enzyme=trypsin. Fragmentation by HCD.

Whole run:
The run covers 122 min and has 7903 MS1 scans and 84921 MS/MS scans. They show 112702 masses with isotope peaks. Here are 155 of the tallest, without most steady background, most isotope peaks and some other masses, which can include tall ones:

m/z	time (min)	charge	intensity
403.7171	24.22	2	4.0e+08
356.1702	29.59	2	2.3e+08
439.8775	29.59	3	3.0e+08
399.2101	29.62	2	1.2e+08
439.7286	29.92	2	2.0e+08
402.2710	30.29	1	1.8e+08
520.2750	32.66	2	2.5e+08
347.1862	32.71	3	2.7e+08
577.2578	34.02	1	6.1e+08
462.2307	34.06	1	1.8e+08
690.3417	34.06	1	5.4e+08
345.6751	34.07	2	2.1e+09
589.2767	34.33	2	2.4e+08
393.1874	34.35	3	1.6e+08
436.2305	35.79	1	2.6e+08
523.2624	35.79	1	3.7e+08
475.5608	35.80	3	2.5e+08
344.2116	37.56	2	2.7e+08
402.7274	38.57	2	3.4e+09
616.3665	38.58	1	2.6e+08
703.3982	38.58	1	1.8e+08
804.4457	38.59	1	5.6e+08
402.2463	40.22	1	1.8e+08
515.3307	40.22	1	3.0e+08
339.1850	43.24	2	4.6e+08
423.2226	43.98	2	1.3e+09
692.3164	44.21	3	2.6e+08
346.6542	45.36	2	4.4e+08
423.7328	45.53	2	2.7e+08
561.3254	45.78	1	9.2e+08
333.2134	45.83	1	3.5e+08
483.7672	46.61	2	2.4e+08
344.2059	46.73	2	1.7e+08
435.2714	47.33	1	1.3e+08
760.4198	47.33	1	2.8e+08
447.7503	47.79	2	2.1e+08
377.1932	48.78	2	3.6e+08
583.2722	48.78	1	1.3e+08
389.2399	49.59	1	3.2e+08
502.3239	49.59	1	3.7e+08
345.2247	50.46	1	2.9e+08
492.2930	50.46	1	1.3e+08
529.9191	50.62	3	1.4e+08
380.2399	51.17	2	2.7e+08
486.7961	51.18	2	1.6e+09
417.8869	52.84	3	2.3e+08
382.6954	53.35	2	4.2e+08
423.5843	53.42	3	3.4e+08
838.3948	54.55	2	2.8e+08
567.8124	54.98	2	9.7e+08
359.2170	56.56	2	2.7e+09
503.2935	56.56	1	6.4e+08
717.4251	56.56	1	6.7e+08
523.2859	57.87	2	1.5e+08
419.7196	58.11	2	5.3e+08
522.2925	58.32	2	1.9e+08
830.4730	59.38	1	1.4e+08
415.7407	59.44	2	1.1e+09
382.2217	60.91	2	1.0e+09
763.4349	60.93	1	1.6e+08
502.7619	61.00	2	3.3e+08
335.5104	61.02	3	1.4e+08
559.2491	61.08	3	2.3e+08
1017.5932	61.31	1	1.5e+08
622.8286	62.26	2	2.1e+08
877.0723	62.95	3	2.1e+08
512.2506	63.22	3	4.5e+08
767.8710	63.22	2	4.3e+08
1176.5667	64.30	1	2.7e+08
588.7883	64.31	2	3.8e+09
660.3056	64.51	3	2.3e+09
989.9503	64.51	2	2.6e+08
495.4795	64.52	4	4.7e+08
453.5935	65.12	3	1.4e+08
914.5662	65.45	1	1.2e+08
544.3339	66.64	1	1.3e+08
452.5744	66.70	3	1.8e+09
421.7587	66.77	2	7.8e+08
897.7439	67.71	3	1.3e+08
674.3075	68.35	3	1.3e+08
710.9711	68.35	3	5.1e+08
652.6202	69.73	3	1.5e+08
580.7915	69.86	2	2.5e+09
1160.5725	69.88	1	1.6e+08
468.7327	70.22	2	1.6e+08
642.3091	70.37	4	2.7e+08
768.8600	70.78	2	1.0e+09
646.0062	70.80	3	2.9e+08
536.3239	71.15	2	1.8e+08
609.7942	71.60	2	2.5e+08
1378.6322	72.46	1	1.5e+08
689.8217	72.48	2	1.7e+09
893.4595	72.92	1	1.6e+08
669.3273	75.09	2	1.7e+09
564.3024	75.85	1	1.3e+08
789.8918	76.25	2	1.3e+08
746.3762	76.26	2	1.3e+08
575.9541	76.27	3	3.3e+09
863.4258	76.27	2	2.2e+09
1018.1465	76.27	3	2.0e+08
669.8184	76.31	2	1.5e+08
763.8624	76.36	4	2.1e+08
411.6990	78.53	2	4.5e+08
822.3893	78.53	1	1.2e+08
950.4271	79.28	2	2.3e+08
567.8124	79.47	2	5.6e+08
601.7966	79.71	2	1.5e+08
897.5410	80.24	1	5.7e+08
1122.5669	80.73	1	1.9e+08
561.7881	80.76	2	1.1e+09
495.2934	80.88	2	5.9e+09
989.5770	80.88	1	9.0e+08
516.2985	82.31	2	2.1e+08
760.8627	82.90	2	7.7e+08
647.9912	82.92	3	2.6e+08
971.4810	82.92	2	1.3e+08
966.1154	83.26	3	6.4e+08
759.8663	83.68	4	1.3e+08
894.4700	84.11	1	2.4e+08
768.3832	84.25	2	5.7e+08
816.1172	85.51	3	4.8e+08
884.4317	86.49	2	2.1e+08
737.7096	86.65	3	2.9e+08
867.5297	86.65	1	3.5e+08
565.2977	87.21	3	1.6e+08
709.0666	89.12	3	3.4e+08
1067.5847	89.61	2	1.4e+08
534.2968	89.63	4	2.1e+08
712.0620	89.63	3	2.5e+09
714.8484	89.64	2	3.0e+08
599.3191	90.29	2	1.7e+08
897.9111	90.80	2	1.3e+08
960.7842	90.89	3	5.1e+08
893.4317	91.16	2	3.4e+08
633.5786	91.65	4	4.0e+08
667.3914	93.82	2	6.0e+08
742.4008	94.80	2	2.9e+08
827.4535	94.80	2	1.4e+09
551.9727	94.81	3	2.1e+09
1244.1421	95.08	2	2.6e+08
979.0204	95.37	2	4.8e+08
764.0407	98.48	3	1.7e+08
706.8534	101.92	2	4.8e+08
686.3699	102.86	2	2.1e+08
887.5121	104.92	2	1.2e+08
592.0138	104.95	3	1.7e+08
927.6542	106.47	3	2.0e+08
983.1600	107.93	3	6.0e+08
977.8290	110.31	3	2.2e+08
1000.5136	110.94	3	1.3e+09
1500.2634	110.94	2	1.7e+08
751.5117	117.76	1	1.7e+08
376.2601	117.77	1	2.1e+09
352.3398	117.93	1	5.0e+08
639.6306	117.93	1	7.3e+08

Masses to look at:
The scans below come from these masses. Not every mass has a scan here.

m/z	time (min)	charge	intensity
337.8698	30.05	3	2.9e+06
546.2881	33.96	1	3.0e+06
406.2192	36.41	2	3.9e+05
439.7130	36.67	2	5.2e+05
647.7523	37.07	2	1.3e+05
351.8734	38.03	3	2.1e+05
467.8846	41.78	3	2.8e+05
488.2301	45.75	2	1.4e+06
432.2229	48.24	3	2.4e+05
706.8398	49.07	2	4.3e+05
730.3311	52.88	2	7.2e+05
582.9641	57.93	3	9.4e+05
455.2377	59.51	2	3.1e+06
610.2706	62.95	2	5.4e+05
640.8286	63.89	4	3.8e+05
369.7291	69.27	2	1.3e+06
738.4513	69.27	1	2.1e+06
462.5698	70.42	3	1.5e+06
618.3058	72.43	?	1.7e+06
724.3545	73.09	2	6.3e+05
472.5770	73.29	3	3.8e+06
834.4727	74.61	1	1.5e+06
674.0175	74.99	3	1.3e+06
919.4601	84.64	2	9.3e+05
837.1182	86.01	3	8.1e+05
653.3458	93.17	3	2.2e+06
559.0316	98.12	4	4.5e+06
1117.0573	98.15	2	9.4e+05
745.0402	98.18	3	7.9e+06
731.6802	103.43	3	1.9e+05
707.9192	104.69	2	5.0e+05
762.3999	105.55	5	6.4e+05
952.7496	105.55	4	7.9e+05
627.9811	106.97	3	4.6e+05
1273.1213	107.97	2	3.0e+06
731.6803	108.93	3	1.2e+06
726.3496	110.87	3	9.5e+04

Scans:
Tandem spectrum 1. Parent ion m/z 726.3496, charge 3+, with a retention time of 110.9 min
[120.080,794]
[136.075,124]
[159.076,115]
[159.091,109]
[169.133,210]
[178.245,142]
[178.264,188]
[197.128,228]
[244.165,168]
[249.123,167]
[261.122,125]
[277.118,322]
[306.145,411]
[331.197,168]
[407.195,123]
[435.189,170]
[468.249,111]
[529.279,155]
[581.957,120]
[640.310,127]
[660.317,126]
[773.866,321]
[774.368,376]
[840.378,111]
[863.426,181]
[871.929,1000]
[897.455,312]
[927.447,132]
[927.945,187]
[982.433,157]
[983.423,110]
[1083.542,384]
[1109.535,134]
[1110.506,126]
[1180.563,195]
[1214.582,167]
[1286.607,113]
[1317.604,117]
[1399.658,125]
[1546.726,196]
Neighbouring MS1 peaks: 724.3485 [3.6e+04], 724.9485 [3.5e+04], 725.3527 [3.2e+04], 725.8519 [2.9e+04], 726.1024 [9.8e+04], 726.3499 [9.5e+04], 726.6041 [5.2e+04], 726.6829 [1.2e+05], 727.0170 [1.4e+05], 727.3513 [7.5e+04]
Fragment annotation: y2+ at 244.165, y3+ at 331.197, y8+ at 897.455, y9+ at 1083.542, y10+ at 1214.582, y12+ at 1399.658, y13+ at 1546.726, y13++ at 773.866, y15++ at 871.929, b2+ at 159.076, b3+ at 306.145, b4+ at 435.189, y16-H2O++ at 927.447, y16-NH3++ at 927.945, a4+ at 407.195, internal PV-CO at 169.133, internal PV at 197.128, internal FE-CO at 249.123, internal FE at 277.118, internal PVFNA at 529.279, internal PVFNAM at 660.317, immonium F at 120.080, immonium W at 159.091, y13++ M+1 at 774.368
Likeliest peptide: TGFEPVFNAMWNALMHSPK - 99%

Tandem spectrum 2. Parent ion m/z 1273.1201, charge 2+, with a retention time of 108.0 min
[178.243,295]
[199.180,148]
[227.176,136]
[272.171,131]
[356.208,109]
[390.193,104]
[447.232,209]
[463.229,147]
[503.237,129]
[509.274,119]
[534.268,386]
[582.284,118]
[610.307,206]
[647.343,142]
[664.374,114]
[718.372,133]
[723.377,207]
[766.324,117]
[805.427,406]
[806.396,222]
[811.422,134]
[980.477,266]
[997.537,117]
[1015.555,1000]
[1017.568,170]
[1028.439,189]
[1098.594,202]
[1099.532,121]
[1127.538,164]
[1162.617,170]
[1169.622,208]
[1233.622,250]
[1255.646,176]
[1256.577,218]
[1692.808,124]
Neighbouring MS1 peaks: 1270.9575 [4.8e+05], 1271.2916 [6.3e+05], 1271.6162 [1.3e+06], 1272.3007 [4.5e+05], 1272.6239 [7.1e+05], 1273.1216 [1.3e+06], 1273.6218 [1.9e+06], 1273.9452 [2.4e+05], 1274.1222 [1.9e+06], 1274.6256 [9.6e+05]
Fragment annotation: y4+ at 447.232, y5+ at 534.268, y6+ at 647.343, y8+ at 805.427, y10+ at 1015.555, y12+ at 1233.622, b2+ at 227.176, y10-H2O+ at 997.537, y11-CH4SO+ at 1098.594, y12-CH4SO+ at 1169.622, a2+ at 199.180
Likeliest peptide: LIEFGFTDEM[+15.9949]IAM[+15.9949]PISALSGGWK - 90%

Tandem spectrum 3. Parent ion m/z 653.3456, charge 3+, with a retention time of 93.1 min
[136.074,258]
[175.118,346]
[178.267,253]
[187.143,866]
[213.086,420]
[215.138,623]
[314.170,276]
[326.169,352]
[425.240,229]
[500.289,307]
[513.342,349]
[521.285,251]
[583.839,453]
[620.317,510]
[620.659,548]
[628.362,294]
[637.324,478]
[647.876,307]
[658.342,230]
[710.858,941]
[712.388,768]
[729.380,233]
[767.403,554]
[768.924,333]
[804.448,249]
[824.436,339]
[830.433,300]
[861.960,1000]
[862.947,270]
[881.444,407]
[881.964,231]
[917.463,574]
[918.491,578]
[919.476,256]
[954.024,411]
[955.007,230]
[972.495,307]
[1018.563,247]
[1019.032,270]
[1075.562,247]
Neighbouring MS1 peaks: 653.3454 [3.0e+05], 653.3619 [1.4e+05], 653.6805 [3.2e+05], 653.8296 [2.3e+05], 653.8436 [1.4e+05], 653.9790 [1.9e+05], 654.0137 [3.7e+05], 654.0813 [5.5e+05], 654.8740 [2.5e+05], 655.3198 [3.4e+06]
Fragment annotation: y1+ at 175.118, y4+ at 500.289, y7+ at 830.433, y8+ at 917.463, y12++ at 637.324, y13++ at 710.858, y14++ at 767.403, y16++ at 881.444, b4+ at 425.240, internal PDI at 326.169
Likeliest peptide: VPDILFGDAISSDKPIDR - 90%

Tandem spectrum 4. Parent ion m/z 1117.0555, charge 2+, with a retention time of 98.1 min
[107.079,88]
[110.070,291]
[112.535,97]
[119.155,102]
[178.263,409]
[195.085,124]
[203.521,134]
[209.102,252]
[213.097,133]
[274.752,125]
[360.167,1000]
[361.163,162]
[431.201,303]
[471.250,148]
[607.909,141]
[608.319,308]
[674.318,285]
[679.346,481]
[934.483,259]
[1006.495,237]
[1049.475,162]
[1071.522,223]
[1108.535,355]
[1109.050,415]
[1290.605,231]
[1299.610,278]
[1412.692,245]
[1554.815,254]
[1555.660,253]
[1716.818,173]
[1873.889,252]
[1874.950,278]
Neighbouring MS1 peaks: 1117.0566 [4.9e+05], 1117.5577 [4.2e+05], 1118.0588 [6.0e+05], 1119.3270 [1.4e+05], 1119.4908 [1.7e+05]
Fragment annotation: y3+ at 360.167, y4+ at 431.201, y7+ at 674.318, y9+ at 934.483, b4+ at 471.250, b5+ at 608.319, b6+ at 679.346, b9+ at 1071.522, b11+ at 1299.610, b12+ at 1412.692, p-NH3++ at 1108.535, internal HG at 195.085, internal HA at 209.102, immonium H at 110.070
Likeliest peptide: LKDNHATYQLDLFSGVAHGF - 90%

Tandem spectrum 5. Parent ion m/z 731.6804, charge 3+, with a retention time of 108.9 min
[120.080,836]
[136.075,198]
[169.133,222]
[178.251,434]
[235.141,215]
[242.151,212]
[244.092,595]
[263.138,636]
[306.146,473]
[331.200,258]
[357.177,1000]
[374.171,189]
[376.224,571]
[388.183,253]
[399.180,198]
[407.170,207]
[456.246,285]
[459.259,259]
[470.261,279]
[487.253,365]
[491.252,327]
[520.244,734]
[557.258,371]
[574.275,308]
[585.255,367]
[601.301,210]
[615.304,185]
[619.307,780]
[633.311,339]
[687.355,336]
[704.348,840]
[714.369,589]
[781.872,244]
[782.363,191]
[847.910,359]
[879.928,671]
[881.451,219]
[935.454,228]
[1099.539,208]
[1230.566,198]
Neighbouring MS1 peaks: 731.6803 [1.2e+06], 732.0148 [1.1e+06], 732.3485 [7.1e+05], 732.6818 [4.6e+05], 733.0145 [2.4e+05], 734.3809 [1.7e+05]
Against scan 1, this peptide measures about 15.99 Da heavier. Recurring here: that scan's b3+ and y3+. Shifted by that mass, divided by the ion's charge: that scan's y9+ to 1099.539, y10+ to 1230.566, y13++ to 781.872, y15++ to 879.928.
Fragment annotation: y3+ at 331.200, y5+ at 615.304, y9+ at 1099.539, y10+ at 1230.566, y13++ at 781.872, y15++ at 879.928, b3+ at 306.146, y16-H2O++ at 935.454, internal FEP at 374.171, immonium F at 120.080
Likeliest peptide: TGFEPVFNAMWNALM[+15.9949]HSPK - 90%

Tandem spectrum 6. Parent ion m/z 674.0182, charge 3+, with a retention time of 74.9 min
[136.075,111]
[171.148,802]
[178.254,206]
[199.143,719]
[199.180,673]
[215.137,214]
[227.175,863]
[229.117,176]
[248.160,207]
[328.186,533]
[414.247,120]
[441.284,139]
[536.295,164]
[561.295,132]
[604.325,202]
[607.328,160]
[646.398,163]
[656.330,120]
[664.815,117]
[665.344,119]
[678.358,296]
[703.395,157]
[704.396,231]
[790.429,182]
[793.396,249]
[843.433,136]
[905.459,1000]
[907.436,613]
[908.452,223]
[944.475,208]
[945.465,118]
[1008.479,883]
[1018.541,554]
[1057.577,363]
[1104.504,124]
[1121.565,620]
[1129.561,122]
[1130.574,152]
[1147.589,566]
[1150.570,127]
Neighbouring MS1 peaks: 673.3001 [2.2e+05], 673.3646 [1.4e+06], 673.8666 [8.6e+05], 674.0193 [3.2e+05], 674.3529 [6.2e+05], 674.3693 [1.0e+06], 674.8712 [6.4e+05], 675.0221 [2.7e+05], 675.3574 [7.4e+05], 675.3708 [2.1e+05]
Fragment annotation: y2+ at 248.160, y5+ at 604.325, b2+ at 229.117, b3+ at 328.186, b9+ at 1057.577, immonium Y at 136.075
Likeliest peptide: VEVEYKVLPGWDQDITK at M+1 - 30%

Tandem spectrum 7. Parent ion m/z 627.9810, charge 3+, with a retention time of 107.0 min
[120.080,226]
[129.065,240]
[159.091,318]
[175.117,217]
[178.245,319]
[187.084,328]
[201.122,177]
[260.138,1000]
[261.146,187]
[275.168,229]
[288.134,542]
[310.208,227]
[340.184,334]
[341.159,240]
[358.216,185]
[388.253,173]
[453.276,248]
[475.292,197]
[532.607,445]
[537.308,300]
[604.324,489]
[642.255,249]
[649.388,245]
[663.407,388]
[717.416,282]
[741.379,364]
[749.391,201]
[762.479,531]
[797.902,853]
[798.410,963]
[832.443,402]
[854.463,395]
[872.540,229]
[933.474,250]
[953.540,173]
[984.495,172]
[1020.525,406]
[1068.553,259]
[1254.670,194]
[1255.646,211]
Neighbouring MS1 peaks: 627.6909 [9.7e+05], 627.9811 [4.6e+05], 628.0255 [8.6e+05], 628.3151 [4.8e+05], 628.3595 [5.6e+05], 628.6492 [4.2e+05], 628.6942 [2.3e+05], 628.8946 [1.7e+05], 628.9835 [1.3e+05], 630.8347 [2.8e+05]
Fragment annotation: y3+ at 275.168, y4+ at 388.253, y6+ at 604.324, y7+ at 741.379, y8+ at 854.463, y9+ at 953.540, y10+ at 1068.553, y11+ at 1254.670, y13++ at 749.391, y14++ at 797.902, b2+ at 288.134, y2-NH3+ at 201.122, a2+ at 260.138, internal GA at 129.065, internal WPG at 341.159, immonium W at 159.091, y14++ M+1 at 798.410
Likeliest peptide: TWPGWWDVLHSELGAK - 99%

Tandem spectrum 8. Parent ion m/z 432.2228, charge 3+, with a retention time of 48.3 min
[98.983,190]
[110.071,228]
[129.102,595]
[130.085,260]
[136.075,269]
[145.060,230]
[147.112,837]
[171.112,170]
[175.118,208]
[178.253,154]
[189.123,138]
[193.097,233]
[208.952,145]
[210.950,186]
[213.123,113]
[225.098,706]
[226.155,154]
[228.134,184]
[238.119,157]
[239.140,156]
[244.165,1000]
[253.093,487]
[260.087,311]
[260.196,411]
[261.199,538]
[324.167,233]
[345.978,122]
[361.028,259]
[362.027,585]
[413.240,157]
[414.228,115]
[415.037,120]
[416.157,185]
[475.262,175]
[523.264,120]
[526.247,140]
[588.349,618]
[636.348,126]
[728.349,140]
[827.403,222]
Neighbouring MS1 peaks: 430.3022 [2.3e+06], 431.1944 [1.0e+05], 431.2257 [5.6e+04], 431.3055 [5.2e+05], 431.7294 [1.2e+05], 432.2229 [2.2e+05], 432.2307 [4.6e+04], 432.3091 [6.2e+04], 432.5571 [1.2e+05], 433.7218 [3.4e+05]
Fragment annotation: y1+ at 147.112, y2+ at 244.165, b2+ at 225.098, b3+ at 324.167, b5+ at 523.264, b6+ at 636.348, b9++ at 526.247, y1-H2O+ at 129.102, y1-NH3+ at 130.085, y2-H2O+ at 226.155, internal YHD at 416.157, immonium H at 110.071, immonium Y at 136.075
Likeliest peptide: SHVAQLYHDPK - 99%

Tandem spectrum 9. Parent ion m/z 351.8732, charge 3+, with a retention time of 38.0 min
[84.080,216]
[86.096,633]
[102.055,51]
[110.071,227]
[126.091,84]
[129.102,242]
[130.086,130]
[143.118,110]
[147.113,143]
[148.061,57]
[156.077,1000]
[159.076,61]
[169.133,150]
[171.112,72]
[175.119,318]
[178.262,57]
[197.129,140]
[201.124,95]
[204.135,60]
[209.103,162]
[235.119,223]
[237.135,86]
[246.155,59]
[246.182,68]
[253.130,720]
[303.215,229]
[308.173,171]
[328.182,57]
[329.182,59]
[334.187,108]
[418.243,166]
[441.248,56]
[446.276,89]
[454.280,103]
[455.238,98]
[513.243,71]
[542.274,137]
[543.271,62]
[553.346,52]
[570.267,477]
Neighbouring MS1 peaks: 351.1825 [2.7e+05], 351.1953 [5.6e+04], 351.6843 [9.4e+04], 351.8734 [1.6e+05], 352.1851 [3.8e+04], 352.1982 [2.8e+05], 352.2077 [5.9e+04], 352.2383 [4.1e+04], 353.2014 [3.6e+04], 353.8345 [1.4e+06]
Fragment annotation: y1+ at 147.113, y2+ at 246.182, y4+ at 454.280, y5+ at 553.346, b1+ at 171.112, b3+ at 329.182, y1-H2O+ at 129.102, y1-NH3+ at 130.086, a1+ at 143.118, immonium K-NH3 at 84.080, immonium H at 110.071
Likeliest peptide: [+42.0106]-KSATAVAHVK - 30%; else K[+42.0106]SATAVAHVK - 5%

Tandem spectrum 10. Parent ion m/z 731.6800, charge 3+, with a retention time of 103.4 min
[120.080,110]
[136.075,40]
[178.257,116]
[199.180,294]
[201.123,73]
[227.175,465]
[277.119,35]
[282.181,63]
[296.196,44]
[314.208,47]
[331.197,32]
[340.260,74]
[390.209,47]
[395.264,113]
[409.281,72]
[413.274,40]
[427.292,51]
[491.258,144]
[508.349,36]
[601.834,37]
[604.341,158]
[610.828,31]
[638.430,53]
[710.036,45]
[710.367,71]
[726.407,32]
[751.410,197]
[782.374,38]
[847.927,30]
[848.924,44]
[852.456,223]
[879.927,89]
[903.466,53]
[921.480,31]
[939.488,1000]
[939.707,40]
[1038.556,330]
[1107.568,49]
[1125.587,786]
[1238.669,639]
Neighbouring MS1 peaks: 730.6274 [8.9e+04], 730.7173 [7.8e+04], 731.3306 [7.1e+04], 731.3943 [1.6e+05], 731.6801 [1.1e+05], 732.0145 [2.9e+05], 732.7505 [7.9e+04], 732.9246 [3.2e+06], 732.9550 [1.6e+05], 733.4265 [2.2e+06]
Fragment annotation: y3+ at 331.197, y15++ at 879.927, y6-H2O+ at 710.367, y7-NH3+ at 782.374, y15-CH4SO++ at 847.927, immonium F at 120.080
Likeliest peptide: TGFEPVFNAMWNALM[+15.9949]HSPK - 35%; else TGFEPVFNAM[+15.9949]WNALMHSPK - 25%

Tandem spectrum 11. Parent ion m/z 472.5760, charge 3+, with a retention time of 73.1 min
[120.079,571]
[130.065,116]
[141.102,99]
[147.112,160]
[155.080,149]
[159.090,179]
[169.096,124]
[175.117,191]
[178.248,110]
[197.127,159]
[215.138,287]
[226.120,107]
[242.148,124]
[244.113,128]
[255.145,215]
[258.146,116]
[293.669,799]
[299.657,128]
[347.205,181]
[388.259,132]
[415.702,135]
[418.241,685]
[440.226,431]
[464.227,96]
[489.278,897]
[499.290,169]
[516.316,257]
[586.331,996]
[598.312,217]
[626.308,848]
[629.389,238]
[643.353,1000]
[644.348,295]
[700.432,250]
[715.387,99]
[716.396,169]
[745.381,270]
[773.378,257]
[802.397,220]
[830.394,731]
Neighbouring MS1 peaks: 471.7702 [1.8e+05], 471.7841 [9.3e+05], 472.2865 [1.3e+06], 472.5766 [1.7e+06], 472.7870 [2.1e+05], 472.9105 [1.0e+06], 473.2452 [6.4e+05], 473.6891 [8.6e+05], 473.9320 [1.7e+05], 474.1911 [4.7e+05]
Fragment annotation: y1+ at 175.117, y3+ at 347.205, y4+ at 418.241, y5+ at 489.278, y6+ at 586.331, y6++ at 293.669, y7+ at 643.353, b4+ at 440.226, b5+ at 626.308, b6+ at 773.378, b7+ at 830.394, b7++ at 415.702, b8++ at 464.227, a5+ at 598.312, a6+ at 745.381, a7+ at 802.397, internal PA-CO at 141.102, internal PG at 155.080, internal PA at 169.096, internal GPA at 226.120, immonium F at 120.079, immonium W at 159.090
Likeliest peptide: RPGEWFGPAATAR - 99%

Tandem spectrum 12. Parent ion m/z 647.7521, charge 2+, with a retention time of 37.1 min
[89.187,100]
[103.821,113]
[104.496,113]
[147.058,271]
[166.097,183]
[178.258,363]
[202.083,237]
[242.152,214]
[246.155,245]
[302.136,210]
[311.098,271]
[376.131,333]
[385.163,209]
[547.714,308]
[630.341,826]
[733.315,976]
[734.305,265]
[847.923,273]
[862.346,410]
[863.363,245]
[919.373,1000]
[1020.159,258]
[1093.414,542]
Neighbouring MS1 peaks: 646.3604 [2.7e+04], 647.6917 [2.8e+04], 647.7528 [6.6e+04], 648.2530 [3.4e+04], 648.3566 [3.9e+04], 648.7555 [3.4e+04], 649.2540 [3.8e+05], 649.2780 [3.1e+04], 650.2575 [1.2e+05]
Fragment annotation: y7+ at 733.315, y8+ at 862.346, y9+ at 919.373, y10+ at 1093.414, b2+ at 202.083, b3+ at 376.131
Likeliest peptide: SNC[+71.0371]GEGGEDAER - 90%

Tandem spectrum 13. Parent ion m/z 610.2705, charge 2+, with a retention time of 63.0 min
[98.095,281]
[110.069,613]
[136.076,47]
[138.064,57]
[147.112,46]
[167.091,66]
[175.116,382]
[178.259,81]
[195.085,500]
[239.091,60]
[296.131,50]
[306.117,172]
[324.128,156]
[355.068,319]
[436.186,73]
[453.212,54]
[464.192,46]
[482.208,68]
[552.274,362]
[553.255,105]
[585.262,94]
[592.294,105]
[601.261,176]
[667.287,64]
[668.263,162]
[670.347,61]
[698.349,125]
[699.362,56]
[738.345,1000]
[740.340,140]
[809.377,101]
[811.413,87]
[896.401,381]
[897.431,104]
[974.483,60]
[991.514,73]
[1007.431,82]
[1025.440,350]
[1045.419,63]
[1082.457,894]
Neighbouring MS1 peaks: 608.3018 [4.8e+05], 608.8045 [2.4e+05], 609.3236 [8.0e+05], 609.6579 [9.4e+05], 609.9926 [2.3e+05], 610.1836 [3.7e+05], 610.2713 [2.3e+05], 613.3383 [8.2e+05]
Fragment annotation: y1+ at 175.116, y3+ at 453.212, y4+ at 552.274, y5+ at 667.287, y6+ at 738.345, y7+ at 809.377, y8+ at 896.401, y9+ at 1025.440, y10+ at 1082.457, b2+ at 195.085, b3+ at 324.128, b5+ at 482.208, b7+ at 668.263, b10+ at 1045.419, y3-NH3+ at 436.186, y9-H2O+ at 1007.431, b3-H2O+ at 306.117, b5-H2O+ at 464.192, a2+ at 167.091, a3+ at 296.131, p-H2O++ at 601.261, immonium H at 110.069, immonium Y at 136.076
Likeliest peptide: HGESAADVYDR - 99%

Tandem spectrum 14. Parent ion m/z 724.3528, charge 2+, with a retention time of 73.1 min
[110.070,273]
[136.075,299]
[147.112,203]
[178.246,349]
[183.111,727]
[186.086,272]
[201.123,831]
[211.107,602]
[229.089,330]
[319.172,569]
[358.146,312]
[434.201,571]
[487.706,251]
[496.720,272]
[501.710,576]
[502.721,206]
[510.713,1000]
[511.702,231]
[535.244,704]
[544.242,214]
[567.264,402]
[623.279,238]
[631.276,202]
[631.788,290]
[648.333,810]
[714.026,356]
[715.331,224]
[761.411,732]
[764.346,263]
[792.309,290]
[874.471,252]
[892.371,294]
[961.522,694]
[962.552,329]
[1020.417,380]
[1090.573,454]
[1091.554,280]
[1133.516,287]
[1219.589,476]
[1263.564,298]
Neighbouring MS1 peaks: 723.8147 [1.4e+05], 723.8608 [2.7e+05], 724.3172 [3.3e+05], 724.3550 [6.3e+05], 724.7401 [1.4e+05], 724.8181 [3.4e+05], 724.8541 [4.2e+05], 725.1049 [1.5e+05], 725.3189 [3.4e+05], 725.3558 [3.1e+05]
Fragment annotation: y3+ at 319.172, y4+ at 434.201, y5+ at 535.244, y6+ at 648.333, y7+ at 761.411, y9+ at 961.522, y10+ at 1090.573, b2+ at 229.089
Likeliest peptide: NNEESILITN[+0.9840]GSR - 99%

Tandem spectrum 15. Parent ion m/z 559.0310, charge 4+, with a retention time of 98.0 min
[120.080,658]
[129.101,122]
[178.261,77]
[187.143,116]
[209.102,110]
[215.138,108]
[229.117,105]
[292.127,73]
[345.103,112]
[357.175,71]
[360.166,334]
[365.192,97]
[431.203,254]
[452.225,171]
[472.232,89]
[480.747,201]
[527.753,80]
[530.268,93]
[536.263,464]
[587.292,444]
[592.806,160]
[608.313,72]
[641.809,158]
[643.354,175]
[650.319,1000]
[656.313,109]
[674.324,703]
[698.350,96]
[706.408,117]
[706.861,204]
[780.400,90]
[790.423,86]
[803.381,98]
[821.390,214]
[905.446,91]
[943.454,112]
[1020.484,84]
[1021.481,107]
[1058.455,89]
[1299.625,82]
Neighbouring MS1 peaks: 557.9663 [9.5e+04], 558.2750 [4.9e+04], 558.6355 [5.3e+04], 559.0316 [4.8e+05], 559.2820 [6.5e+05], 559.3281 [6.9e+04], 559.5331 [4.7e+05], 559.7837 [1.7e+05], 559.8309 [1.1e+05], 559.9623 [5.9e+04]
The same neutral mass as scan 4, at another charge and at about the same time. The peaks in common include that scan's b5+, b11+, y3+, y4+ and y7+.
Fragment annotation: y3+ at 360.166, y4+ at 431.203, y5+ at 530.268, y6+ at 587.292, y7+ at 674.324, y8+ at 821.390, b5+ at 608.313, b7+ at 780.400, b8+ at 943.454, b8++ at 472.232, b9++ at 536.263, b10++ at 592.806, b11+ at 1299.625, b11++ at 650.319, b12++ at 706.861, y7-H2O+ at 656.313, y8-H2O+ at 803.381, b9-NH3++ at 527.753, b11-NH3++ at 641.809, b12-NH3++ at 698.350, internal HA at 209.102, internal LD at 229.117, internal YQ at 292.127, internal QLD at 357.175, internal GVAH at 365.192, immonium F at 120.080
Likeliest peptide: LKDNHATYQLDLFSGVAHGF - 98%

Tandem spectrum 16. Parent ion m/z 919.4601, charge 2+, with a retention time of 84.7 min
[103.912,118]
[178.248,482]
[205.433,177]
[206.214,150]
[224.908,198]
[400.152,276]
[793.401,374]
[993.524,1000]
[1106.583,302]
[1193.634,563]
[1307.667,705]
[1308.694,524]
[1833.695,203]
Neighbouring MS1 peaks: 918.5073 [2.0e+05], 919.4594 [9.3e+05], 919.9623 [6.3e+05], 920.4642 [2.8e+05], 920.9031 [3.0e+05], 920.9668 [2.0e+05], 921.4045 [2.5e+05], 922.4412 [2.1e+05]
Fragment annotation: y7+ at 793.401, y9+ at 993.524, y10+ at 1106.583, y11+ at 1193.634, y12+ at 1307.667, b4-H2O+ at 400.152
Likeliest peptide: TDNSLNSLSLSTTEISR - 90%

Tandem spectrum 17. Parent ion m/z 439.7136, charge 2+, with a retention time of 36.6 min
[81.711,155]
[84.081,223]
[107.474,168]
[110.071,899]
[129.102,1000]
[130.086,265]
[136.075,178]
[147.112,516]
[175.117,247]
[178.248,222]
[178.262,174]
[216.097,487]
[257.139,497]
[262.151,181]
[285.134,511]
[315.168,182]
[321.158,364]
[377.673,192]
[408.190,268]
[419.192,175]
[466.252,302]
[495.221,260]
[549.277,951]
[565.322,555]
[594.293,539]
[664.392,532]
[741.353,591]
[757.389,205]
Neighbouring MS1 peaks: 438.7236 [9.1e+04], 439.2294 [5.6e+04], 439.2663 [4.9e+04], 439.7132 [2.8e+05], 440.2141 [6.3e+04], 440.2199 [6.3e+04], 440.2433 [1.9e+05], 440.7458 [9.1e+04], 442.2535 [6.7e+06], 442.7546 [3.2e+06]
Fragment annotation: y1+ at 147.112, y2+ at 321.158, y3+ at 408.190, y4+ at 495.221, y5+ at 594.293, y6+ at 741.353, b2+ at 285.134, y1-H2O+ at 129.102, y1-NH3+ at 130.086, a2+ at 257.139, immonium K-NH3 at 84.081, immonium H at 110.071
Likeliest peptide: HFVSSC[+71.0371]K - 90%

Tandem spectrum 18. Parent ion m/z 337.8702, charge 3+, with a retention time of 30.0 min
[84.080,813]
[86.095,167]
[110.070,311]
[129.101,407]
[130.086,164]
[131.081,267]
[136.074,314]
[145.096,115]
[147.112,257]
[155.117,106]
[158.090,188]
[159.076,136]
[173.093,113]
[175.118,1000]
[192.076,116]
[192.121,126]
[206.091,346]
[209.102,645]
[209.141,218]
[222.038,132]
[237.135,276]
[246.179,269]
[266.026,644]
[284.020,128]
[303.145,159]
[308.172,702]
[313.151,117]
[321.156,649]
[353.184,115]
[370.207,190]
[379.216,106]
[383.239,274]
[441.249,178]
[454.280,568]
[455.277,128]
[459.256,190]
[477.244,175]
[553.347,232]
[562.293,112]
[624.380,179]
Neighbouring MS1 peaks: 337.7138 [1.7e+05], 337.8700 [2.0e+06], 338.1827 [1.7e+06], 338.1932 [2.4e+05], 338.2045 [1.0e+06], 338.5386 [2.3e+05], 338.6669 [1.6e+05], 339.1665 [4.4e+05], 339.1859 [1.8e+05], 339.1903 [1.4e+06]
Fragment annotation: y1+ at 147.112, y2+ at 246.179, y3+ at 383.239, y3++ at 192.121, y4+ at 454.280, y5+ at 553.347, y6+ at 624.380, b5+ at 459.256, y1-H2O+ at 129.101, y1-NH3+ at 130.086, b4-H2O+ at 370.207, b5-H2O+ at 441.249, internal VAH at 308.172, immonium K-NH3 at 84.080, immonium H at 110.070
Likeliest peptide: KSATAVAHVK - 99%

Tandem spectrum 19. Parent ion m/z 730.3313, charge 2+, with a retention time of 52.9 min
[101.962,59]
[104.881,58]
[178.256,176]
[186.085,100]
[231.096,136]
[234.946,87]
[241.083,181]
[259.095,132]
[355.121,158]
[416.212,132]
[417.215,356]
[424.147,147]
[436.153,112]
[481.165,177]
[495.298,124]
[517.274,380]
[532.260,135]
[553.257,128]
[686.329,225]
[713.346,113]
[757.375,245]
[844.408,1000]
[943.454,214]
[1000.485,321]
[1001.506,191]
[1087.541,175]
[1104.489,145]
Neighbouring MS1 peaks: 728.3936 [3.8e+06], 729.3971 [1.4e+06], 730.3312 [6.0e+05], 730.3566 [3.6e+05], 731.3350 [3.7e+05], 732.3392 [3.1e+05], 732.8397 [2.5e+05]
Fragment annotation: y6+ at 686.329, y7+ at 757.375, y8+ at 844.408, y10+ at 1000.485, y11+ at 1087.541, b2+ at 259.095, b2-H2O+ at 241.083, b3-H2O+ at 355.121, a2+ at 231.096
Likeliest peptide: EENSGVSASSYTTK - 90%

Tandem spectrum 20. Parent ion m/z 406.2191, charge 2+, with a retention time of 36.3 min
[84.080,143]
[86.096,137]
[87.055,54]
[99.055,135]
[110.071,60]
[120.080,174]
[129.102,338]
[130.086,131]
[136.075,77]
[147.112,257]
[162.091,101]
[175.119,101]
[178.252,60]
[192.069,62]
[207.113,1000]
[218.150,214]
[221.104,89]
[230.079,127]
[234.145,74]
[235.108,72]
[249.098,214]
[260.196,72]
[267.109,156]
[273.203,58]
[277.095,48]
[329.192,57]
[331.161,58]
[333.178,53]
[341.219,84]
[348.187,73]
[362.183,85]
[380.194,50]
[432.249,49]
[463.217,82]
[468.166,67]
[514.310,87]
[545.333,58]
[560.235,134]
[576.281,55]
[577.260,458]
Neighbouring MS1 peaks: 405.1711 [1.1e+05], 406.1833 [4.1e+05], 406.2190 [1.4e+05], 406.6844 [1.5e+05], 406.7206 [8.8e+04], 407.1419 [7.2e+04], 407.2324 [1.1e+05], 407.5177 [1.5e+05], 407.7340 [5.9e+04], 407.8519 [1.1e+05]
Fragment annotation: y1+ at 147.112, y2+ at 218.150, y3+ at 333.178, y4+ at 432.249, y5+ at 545.333, b2+ at 267.109, b3+ at 380.194, y1-H2O+ at 129.102, y1-NH3+ at 130.086, b2-H2O+ at 249.098, b3-H2O+ at 362.183, b5-H2O+ at 576.281, immonium K-NH3 at 84.080, immonium L/I at 86.096, immonium H at 110.071
Likeliest peptide: EHIVDAK - 99%

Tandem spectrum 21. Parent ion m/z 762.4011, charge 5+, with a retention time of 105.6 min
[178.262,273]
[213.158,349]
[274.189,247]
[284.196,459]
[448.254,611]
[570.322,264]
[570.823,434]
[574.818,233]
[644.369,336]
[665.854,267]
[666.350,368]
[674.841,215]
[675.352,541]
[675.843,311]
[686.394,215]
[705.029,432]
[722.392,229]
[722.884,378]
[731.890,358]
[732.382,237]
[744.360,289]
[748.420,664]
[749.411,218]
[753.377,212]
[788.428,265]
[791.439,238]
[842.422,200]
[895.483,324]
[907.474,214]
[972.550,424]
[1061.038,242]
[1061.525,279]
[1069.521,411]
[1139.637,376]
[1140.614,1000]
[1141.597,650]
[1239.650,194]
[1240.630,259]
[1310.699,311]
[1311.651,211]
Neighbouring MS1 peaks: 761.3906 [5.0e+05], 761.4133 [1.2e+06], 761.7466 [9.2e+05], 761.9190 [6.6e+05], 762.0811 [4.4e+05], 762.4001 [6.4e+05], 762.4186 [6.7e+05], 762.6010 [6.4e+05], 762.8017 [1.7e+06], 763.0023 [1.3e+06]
Fragment annotation: y6+ at 748.420, y7+ at 895.483, y7++ at 448.254, b7+ at 791.439, b12++ at 675.352, b13++ at 731.890, b14++ at 788.428, b12-H2O++ at 666.350, b13-H2O++ at 722.884
Likeliest peptide: KPVDLHTVWAN[+0.9840]SIILSADVNHLYNPNFPEVYLK - 55%

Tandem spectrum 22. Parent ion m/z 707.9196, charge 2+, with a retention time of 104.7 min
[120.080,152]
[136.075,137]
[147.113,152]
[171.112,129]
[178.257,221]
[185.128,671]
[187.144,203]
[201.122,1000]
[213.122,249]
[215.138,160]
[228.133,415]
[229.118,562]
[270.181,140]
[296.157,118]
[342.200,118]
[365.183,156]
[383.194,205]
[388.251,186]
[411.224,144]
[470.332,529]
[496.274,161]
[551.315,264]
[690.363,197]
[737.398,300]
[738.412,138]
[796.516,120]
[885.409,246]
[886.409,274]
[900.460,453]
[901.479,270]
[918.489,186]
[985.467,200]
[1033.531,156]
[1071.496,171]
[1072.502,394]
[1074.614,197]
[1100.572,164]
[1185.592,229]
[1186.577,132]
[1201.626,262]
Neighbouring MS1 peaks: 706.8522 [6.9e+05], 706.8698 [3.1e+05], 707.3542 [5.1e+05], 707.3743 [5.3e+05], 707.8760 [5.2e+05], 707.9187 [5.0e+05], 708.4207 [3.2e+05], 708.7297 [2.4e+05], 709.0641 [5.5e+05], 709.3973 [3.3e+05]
Fragment annotation: y1+ at 147.113, y4+ at 470.332, y9+ at 1074.614, b2+ at 228.133, immonium Y at 136.075
Likeliest peptide: LNIDYNLVPLIK - 90%

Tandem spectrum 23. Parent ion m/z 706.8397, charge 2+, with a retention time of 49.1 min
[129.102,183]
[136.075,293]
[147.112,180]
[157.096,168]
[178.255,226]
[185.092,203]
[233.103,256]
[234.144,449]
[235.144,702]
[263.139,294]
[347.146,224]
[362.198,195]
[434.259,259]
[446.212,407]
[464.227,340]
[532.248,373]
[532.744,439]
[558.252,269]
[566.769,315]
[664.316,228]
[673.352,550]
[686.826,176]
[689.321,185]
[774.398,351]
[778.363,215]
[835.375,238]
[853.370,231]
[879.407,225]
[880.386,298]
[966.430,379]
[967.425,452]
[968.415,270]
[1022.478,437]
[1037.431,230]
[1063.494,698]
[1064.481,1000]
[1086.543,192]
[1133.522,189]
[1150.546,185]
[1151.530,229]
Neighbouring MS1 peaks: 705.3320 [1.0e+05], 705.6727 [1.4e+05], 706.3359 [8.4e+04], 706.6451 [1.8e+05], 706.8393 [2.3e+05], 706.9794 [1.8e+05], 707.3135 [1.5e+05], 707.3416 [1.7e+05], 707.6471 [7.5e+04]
Fragment annotation: y1+ at 147.112, y6+ at 673.352, y7+ at 774.398, y9+ at 1022.478, y10+ at 1150.546, b2+ at 263.139, b8+ at 966.430, y1-H2O+ at 129.102, y10-CH4SO+ at 1086.543, y10-NH3+ at 1133.522, y10-H2O++ at 566.769, a2+ at 235.144, immonium Y at 136.075, b8+ M+1 at 967.425
Likeliest peptide: YVQTM[+15.9949]TPEQATK - 99%

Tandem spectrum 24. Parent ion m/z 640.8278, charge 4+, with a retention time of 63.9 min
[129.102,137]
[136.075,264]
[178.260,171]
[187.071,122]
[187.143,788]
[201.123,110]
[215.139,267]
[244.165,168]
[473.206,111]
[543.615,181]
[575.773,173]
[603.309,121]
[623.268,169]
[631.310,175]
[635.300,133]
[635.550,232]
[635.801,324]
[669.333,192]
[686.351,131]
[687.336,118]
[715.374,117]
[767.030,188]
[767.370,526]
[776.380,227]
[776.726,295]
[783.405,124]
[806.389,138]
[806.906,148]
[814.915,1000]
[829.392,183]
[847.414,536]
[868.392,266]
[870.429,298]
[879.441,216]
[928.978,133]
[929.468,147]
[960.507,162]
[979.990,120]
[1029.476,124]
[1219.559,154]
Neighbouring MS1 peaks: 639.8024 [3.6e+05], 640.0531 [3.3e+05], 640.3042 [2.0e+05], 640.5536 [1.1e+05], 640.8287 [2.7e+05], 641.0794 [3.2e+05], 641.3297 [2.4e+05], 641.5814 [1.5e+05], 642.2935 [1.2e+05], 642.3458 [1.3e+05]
Fragment annotation: y6+ at 776.380, y7+ at 847.414, y8+ at 960.507, y14++ at 814.915, y14+++ at 543.615, y15++ at 879.441, y16++ at 928.978, b2+ at 215.139, b5+ at 603.309, y1-H2O+ at 129.102, y7-H2O+ at 829.392, y14-NH3++ at 806.389, y15-H2O++ at 870.429, b4-NH3+ at 473.206, b6-H2O+ at 686.351, b6-NH3+ at 687.336, a2+ at 187.143, internal TV at 201.123, internal PSKNNQ at 669.333
Likeliest peptide: TLQM[+15.9949]LTVEPSKNNQIANEEKEK - 90%

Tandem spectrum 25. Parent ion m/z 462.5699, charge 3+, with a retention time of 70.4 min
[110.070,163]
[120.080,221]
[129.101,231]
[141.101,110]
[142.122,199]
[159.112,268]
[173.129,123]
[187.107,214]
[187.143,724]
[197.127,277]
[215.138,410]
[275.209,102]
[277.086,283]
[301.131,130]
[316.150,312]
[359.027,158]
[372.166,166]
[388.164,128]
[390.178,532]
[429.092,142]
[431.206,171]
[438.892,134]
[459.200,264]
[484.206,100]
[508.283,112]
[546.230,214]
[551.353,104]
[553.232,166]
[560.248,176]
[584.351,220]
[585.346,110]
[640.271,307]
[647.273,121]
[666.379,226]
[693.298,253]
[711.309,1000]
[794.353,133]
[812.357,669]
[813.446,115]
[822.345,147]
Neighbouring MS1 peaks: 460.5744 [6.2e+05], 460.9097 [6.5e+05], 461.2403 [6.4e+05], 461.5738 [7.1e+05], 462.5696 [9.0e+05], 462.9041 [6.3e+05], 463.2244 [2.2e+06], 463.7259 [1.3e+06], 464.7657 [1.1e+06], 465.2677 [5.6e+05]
Fragment annotation: y2+ at 275.209, y4+ at 551.353, y5+ at 666.379, y6+ at 813.446, y8++ at 508.283, y11+++ at 438.892, y1-H2O+ at 129.101, a2+ at 141.101, immonium F at 120.080
Likeliest peptide: APSDTTFDLYKK - 90%

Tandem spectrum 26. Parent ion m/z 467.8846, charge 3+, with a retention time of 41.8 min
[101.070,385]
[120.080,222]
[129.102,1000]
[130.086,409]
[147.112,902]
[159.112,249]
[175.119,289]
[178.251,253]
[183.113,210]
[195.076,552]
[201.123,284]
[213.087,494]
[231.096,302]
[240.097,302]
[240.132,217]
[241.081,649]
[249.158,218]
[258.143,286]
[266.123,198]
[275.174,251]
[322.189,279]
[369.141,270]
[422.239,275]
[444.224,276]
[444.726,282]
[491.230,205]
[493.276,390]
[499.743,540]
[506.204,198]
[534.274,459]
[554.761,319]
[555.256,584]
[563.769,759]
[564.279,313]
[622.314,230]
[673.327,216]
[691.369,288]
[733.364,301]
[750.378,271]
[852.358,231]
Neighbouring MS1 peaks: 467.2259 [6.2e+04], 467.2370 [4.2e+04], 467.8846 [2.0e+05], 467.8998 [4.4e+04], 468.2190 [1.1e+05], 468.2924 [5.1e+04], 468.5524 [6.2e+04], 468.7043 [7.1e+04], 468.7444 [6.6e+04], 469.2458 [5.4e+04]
Fragment annotation: y1+ at 147.112, y2+ at 275.174, y3+ at 422.239, y4+ at 493.276, y5+ at 622.314, y6+ at 750.378, y7++ at 444.224, y1-H2O+ at 129.102, y1-NH3+ at 130.086, y2-NH3+ at 258.143, y8-NH3++ at 499.743, y9-NH3++ at 563.769, b2-H2O+ at 241.081, b3-H2O+ at 369.141, a2+ at 231.096, internal QH at 266.123, immonium Q at 101.070, immonium F at 120.080, y7++ M+1 at 444.726
Likeliest peptide: EEQQHQEAFQK - 99%

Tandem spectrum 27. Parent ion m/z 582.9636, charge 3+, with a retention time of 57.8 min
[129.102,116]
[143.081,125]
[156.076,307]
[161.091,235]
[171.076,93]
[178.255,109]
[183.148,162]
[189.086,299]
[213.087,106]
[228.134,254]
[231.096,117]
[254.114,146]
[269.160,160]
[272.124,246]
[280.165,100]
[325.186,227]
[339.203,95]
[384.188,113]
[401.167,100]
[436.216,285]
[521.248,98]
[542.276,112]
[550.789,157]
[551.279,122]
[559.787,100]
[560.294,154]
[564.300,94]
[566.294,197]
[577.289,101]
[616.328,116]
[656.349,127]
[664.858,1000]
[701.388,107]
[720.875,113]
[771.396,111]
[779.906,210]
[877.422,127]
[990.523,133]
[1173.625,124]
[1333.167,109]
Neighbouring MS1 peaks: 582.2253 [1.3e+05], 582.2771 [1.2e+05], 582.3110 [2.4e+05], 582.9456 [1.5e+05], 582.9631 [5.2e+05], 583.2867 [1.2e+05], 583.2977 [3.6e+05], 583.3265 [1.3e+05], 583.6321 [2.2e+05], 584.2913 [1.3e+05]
Fragment annotation: y1+ at 156.076, y2+ at 269.160, y3+ at 384.188, y4+ at 521.248, y7+ at 877.422, y8+ at 990.523, y9++ at 559.787, y10++ at 616.328, y11++ at 664.858, y13++ at 779.906, b2+ at 189.086, y9-H2O++ at 550.789, y9-NH3++ at 551.279, y11-NH3++ at 656.349, y13-NH3++ at 771.396, b2-H2O+ at 171.076, b3-H2O+ at 272.124, b4-H2O+ at 401.167, a2+ at 161.091, p-NH3+++ at 577.289, internal TE-H2O at 213.087, internal LN at 228.134, internal TE at 231.096, internal PIQ at 339.203
Likeliest peptide: STTEPIQLNNKHDLH - 99%

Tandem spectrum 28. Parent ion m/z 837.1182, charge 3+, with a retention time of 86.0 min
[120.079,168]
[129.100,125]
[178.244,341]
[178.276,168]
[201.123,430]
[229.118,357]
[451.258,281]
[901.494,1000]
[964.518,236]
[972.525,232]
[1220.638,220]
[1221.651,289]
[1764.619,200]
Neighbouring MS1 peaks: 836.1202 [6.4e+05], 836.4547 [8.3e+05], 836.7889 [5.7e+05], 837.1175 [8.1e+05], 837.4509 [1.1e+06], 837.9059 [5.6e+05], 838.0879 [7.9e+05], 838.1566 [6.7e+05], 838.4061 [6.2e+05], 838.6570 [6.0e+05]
Fragment annotation: y8+ at 901.494, y8++ at 451.258, b2+ at 201.123, b13+ at 1221.651
Likeliest peptide: TVGSSNGGLIHVVTREKGPQVC[+71.0371]AK at M+1 - 45%

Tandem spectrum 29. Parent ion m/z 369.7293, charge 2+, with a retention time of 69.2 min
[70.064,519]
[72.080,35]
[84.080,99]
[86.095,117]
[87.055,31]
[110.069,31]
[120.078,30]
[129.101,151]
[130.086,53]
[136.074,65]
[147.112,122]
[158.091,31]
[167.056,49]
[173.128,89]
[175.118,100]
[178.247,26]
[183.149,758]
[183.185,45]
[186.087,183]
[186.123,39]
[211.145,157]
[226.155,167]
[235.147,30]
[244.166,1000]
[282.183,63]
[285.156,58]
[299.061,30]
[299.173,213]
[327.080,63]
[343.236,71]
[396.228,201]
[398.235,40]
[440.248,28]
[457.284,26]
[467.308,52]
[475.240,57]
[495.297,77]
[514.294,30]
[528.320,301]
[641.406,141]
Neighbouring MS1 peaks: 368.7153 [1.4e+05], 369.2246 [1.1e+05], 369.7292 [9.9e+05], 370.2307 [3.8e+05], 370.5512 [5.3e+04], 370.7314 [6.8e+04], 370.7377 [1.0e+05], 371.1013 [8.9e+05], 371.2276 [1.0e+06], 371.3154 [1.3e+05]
Fragment annotation: y1+ at 147.112, y2+ at 244.166, y3+ at 343.236, y4+ at 457.284, y5+ at 528.320, y6+ at 641.406, b2+ at 211.145, b3+ at 282.183, b4+ at 396.228, b5+ at 495.297, y1-NH3+ at 130.086, y2-H2O+ at 226.155, y4-NH3+ at 440.248, a2+ at 183.149, internal AN at 186.087, internal ANV at 285.156, internal IAN at 299.173, immonium P at 70.064, immonium V at 72.080, immonium L/I at 86.095, immonium N at 87.055
Likeliest peptide: PIANVPK - 99%

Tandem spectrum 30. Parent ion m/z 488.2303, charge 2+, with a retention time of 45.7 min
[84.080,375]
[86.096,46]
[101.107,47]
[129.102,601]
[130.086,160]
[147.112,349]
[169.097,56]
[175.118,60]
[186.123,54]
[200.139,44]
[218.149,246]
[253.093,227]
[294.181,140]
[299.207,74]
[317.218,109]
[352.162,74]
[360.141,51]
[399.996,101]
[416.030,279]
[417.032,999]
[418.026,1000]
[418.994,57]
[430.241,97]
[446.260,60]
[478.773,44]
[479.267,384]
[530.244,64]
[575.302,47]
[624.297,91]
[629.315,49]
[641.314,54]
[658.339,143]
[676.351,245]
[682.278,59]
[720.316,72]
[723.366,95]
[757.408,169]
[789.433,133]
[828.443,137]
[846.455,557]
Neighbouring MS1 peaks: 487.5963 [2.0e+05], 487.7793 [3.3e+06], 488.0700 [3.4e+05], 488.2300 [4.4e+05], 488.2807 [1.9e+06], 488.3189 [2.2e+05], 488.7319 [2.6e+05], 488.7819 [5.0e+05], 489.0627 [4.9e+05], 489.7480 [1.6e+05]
Fragment annotation: y1+ at 147.112, y2+ at 294.181, y5+ at 624.297, y6+ at 723.366, b2+ at 253.093, b3+ at 352.162, b6+ at 682.278, y1-H2O+ at 129.102, y1-NH3+ at 130.086, immonium K-NH3 at 84.080, immonium K at 101.107
Likeliest peptide: DHVSQDFK - 95%
Likely also present: KGITEEVAK [z=2] - b2+ at 186.123, y2+ at 218.149, b3+ at 299.207, y3+ at 317.218, y4+ at 446.260, y5+ at 575.302, b6+ at 658.339, y6+ at 676.351, b7+ at 757.408, y7+ at 789.433, b8+ at 828.443, y8+ at 846.455

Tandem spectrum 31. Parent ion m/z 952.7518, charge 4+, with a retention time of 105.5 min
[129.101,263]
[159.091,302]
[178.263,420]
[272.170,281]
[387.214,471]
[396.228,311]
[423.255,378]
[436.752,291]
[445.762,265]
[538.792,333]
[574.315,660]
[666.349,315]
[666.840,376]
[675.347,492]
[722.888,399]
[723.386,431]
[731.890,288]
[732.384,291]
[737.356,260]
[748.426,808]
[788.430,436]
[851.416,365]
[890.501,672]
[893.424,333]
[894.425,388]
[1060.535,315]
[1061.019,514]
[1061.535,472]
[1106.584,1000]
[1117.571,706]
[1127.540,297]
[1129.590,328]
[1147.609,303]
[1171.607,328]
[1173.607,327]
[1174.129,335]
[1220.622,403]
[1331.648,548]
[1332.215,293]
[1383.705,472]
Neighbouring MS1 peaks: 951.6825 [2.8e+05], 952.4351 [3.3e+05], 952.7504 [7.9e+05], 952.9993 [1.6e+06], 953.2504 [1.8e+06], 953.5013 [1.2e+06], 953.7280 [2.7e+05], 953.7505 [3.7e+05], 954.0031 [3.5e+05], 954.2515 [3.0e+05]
Fragment annotation: y3+ at 423.255, y6+ at 748.426, y9+ at 1106.584, y10+ at 1220.622, y11+ at 1383.705, y18++ at 1060.535, y20++ at 1173.607, b7++ at 396.228, b8+ at 890.501, b8++ at 445.762, b9++ at 538.792, b10+ at 1147.609, b10++ at 574.315, b12++ at 675.347, b13++ at 731.890, b14++ at 788.430, y1-H2O+ at 129.101, b7-H2O++ at 387.214, b8-H2O++ at 436.752, b12-H2O++ at 666.349, b12-NH3++ at 666.840, b13-H2O++ at 722.888, b13-NH3++ at 723.386, immonium W at 159.091
Likeliest peptide: KPVDLHTVWAN[+0.9840]SIILSADVNHLYNPNFPEVYLK - 85%

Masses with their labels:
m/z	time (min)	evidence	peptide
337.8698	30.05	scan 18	KSATAVAHVK
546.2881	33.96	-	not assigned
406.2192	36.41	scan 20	EHIVDAK
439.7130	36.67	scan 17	HFVSSC[+71.0371]K
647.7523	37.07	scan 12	SNC[+71.0371]GEGGEDAER
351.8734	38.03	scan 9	[+42.0106]-KSATAVAHVK (only a guess)
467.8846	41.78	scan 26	EEQQHQEAFQK
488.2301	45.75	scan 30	DHVSQDFK
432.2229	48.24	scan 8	SHVAQLYHDPK
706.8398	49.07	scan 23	YVQTM[+15.9949]TPEQATK
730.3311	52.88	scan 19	EENSGVSASSYTTK
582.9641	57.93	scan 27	STTEPIQLNNKHDLH
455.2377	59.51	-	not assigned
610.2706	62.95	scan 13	HGESAADVYDR
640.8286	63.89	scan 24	TLQM[+15.9949]LTVEPSKNNQIANEEKEK
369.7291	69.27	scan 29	PIANVPK
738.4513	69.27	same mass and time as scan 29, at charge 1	PIANVPK
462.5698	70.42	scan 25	APSDTTFDLYKK
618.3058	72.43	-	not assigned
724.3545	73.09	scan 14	NNEESILITN[+0.9840]GSR
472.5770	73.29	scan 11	RPGEWFGPAATAR
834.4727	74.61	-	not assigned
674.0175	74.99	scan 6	VEVEYKVLPGWDQDITK at M+1 (only a guess)
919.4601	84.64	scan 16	TDNSLNSLSLSTTEISR
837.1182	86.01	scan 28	TVGSSNGGLIHVVTREKGPQVC[+71.0371]AK at M+1 (only a guess)
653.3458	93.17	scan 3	VPDILFGDAISSDKPIDR
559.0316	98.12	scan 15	LKDNHATYQLDLFSGVAHGF
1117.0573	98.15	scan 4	LKDNHATYQLDLFSGVAHGF
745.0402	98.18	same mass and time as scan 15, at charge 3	LKDNHATYQLDLFSGVAHGF
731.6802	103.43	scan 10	TGFEPVFNAMWNALM[+15.9949]HSPK (only a guess)
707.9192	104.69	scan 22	LNIDYNLVPLIK
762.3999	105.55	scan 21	KPVDLHTVWAN[+0.9840]SIILSADVNHLYNPNFPEVYLK (uncertain)
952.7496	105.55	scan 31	KPVDLHTVWAN[+0.9840]SIILSADVNHLYNPNFPEVYLK
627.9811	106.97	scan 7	TWPGWWDVLHSELGAK
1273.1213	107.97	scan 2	LIEFGFTDEM[+15.9949]IAM[+15.9949]PISALSGGWK
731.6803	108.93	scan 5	TGFEPVFNAMWNALM[+15.9949]HSPK
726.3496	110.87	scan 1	TGFEPVFNAMWNALMHSPK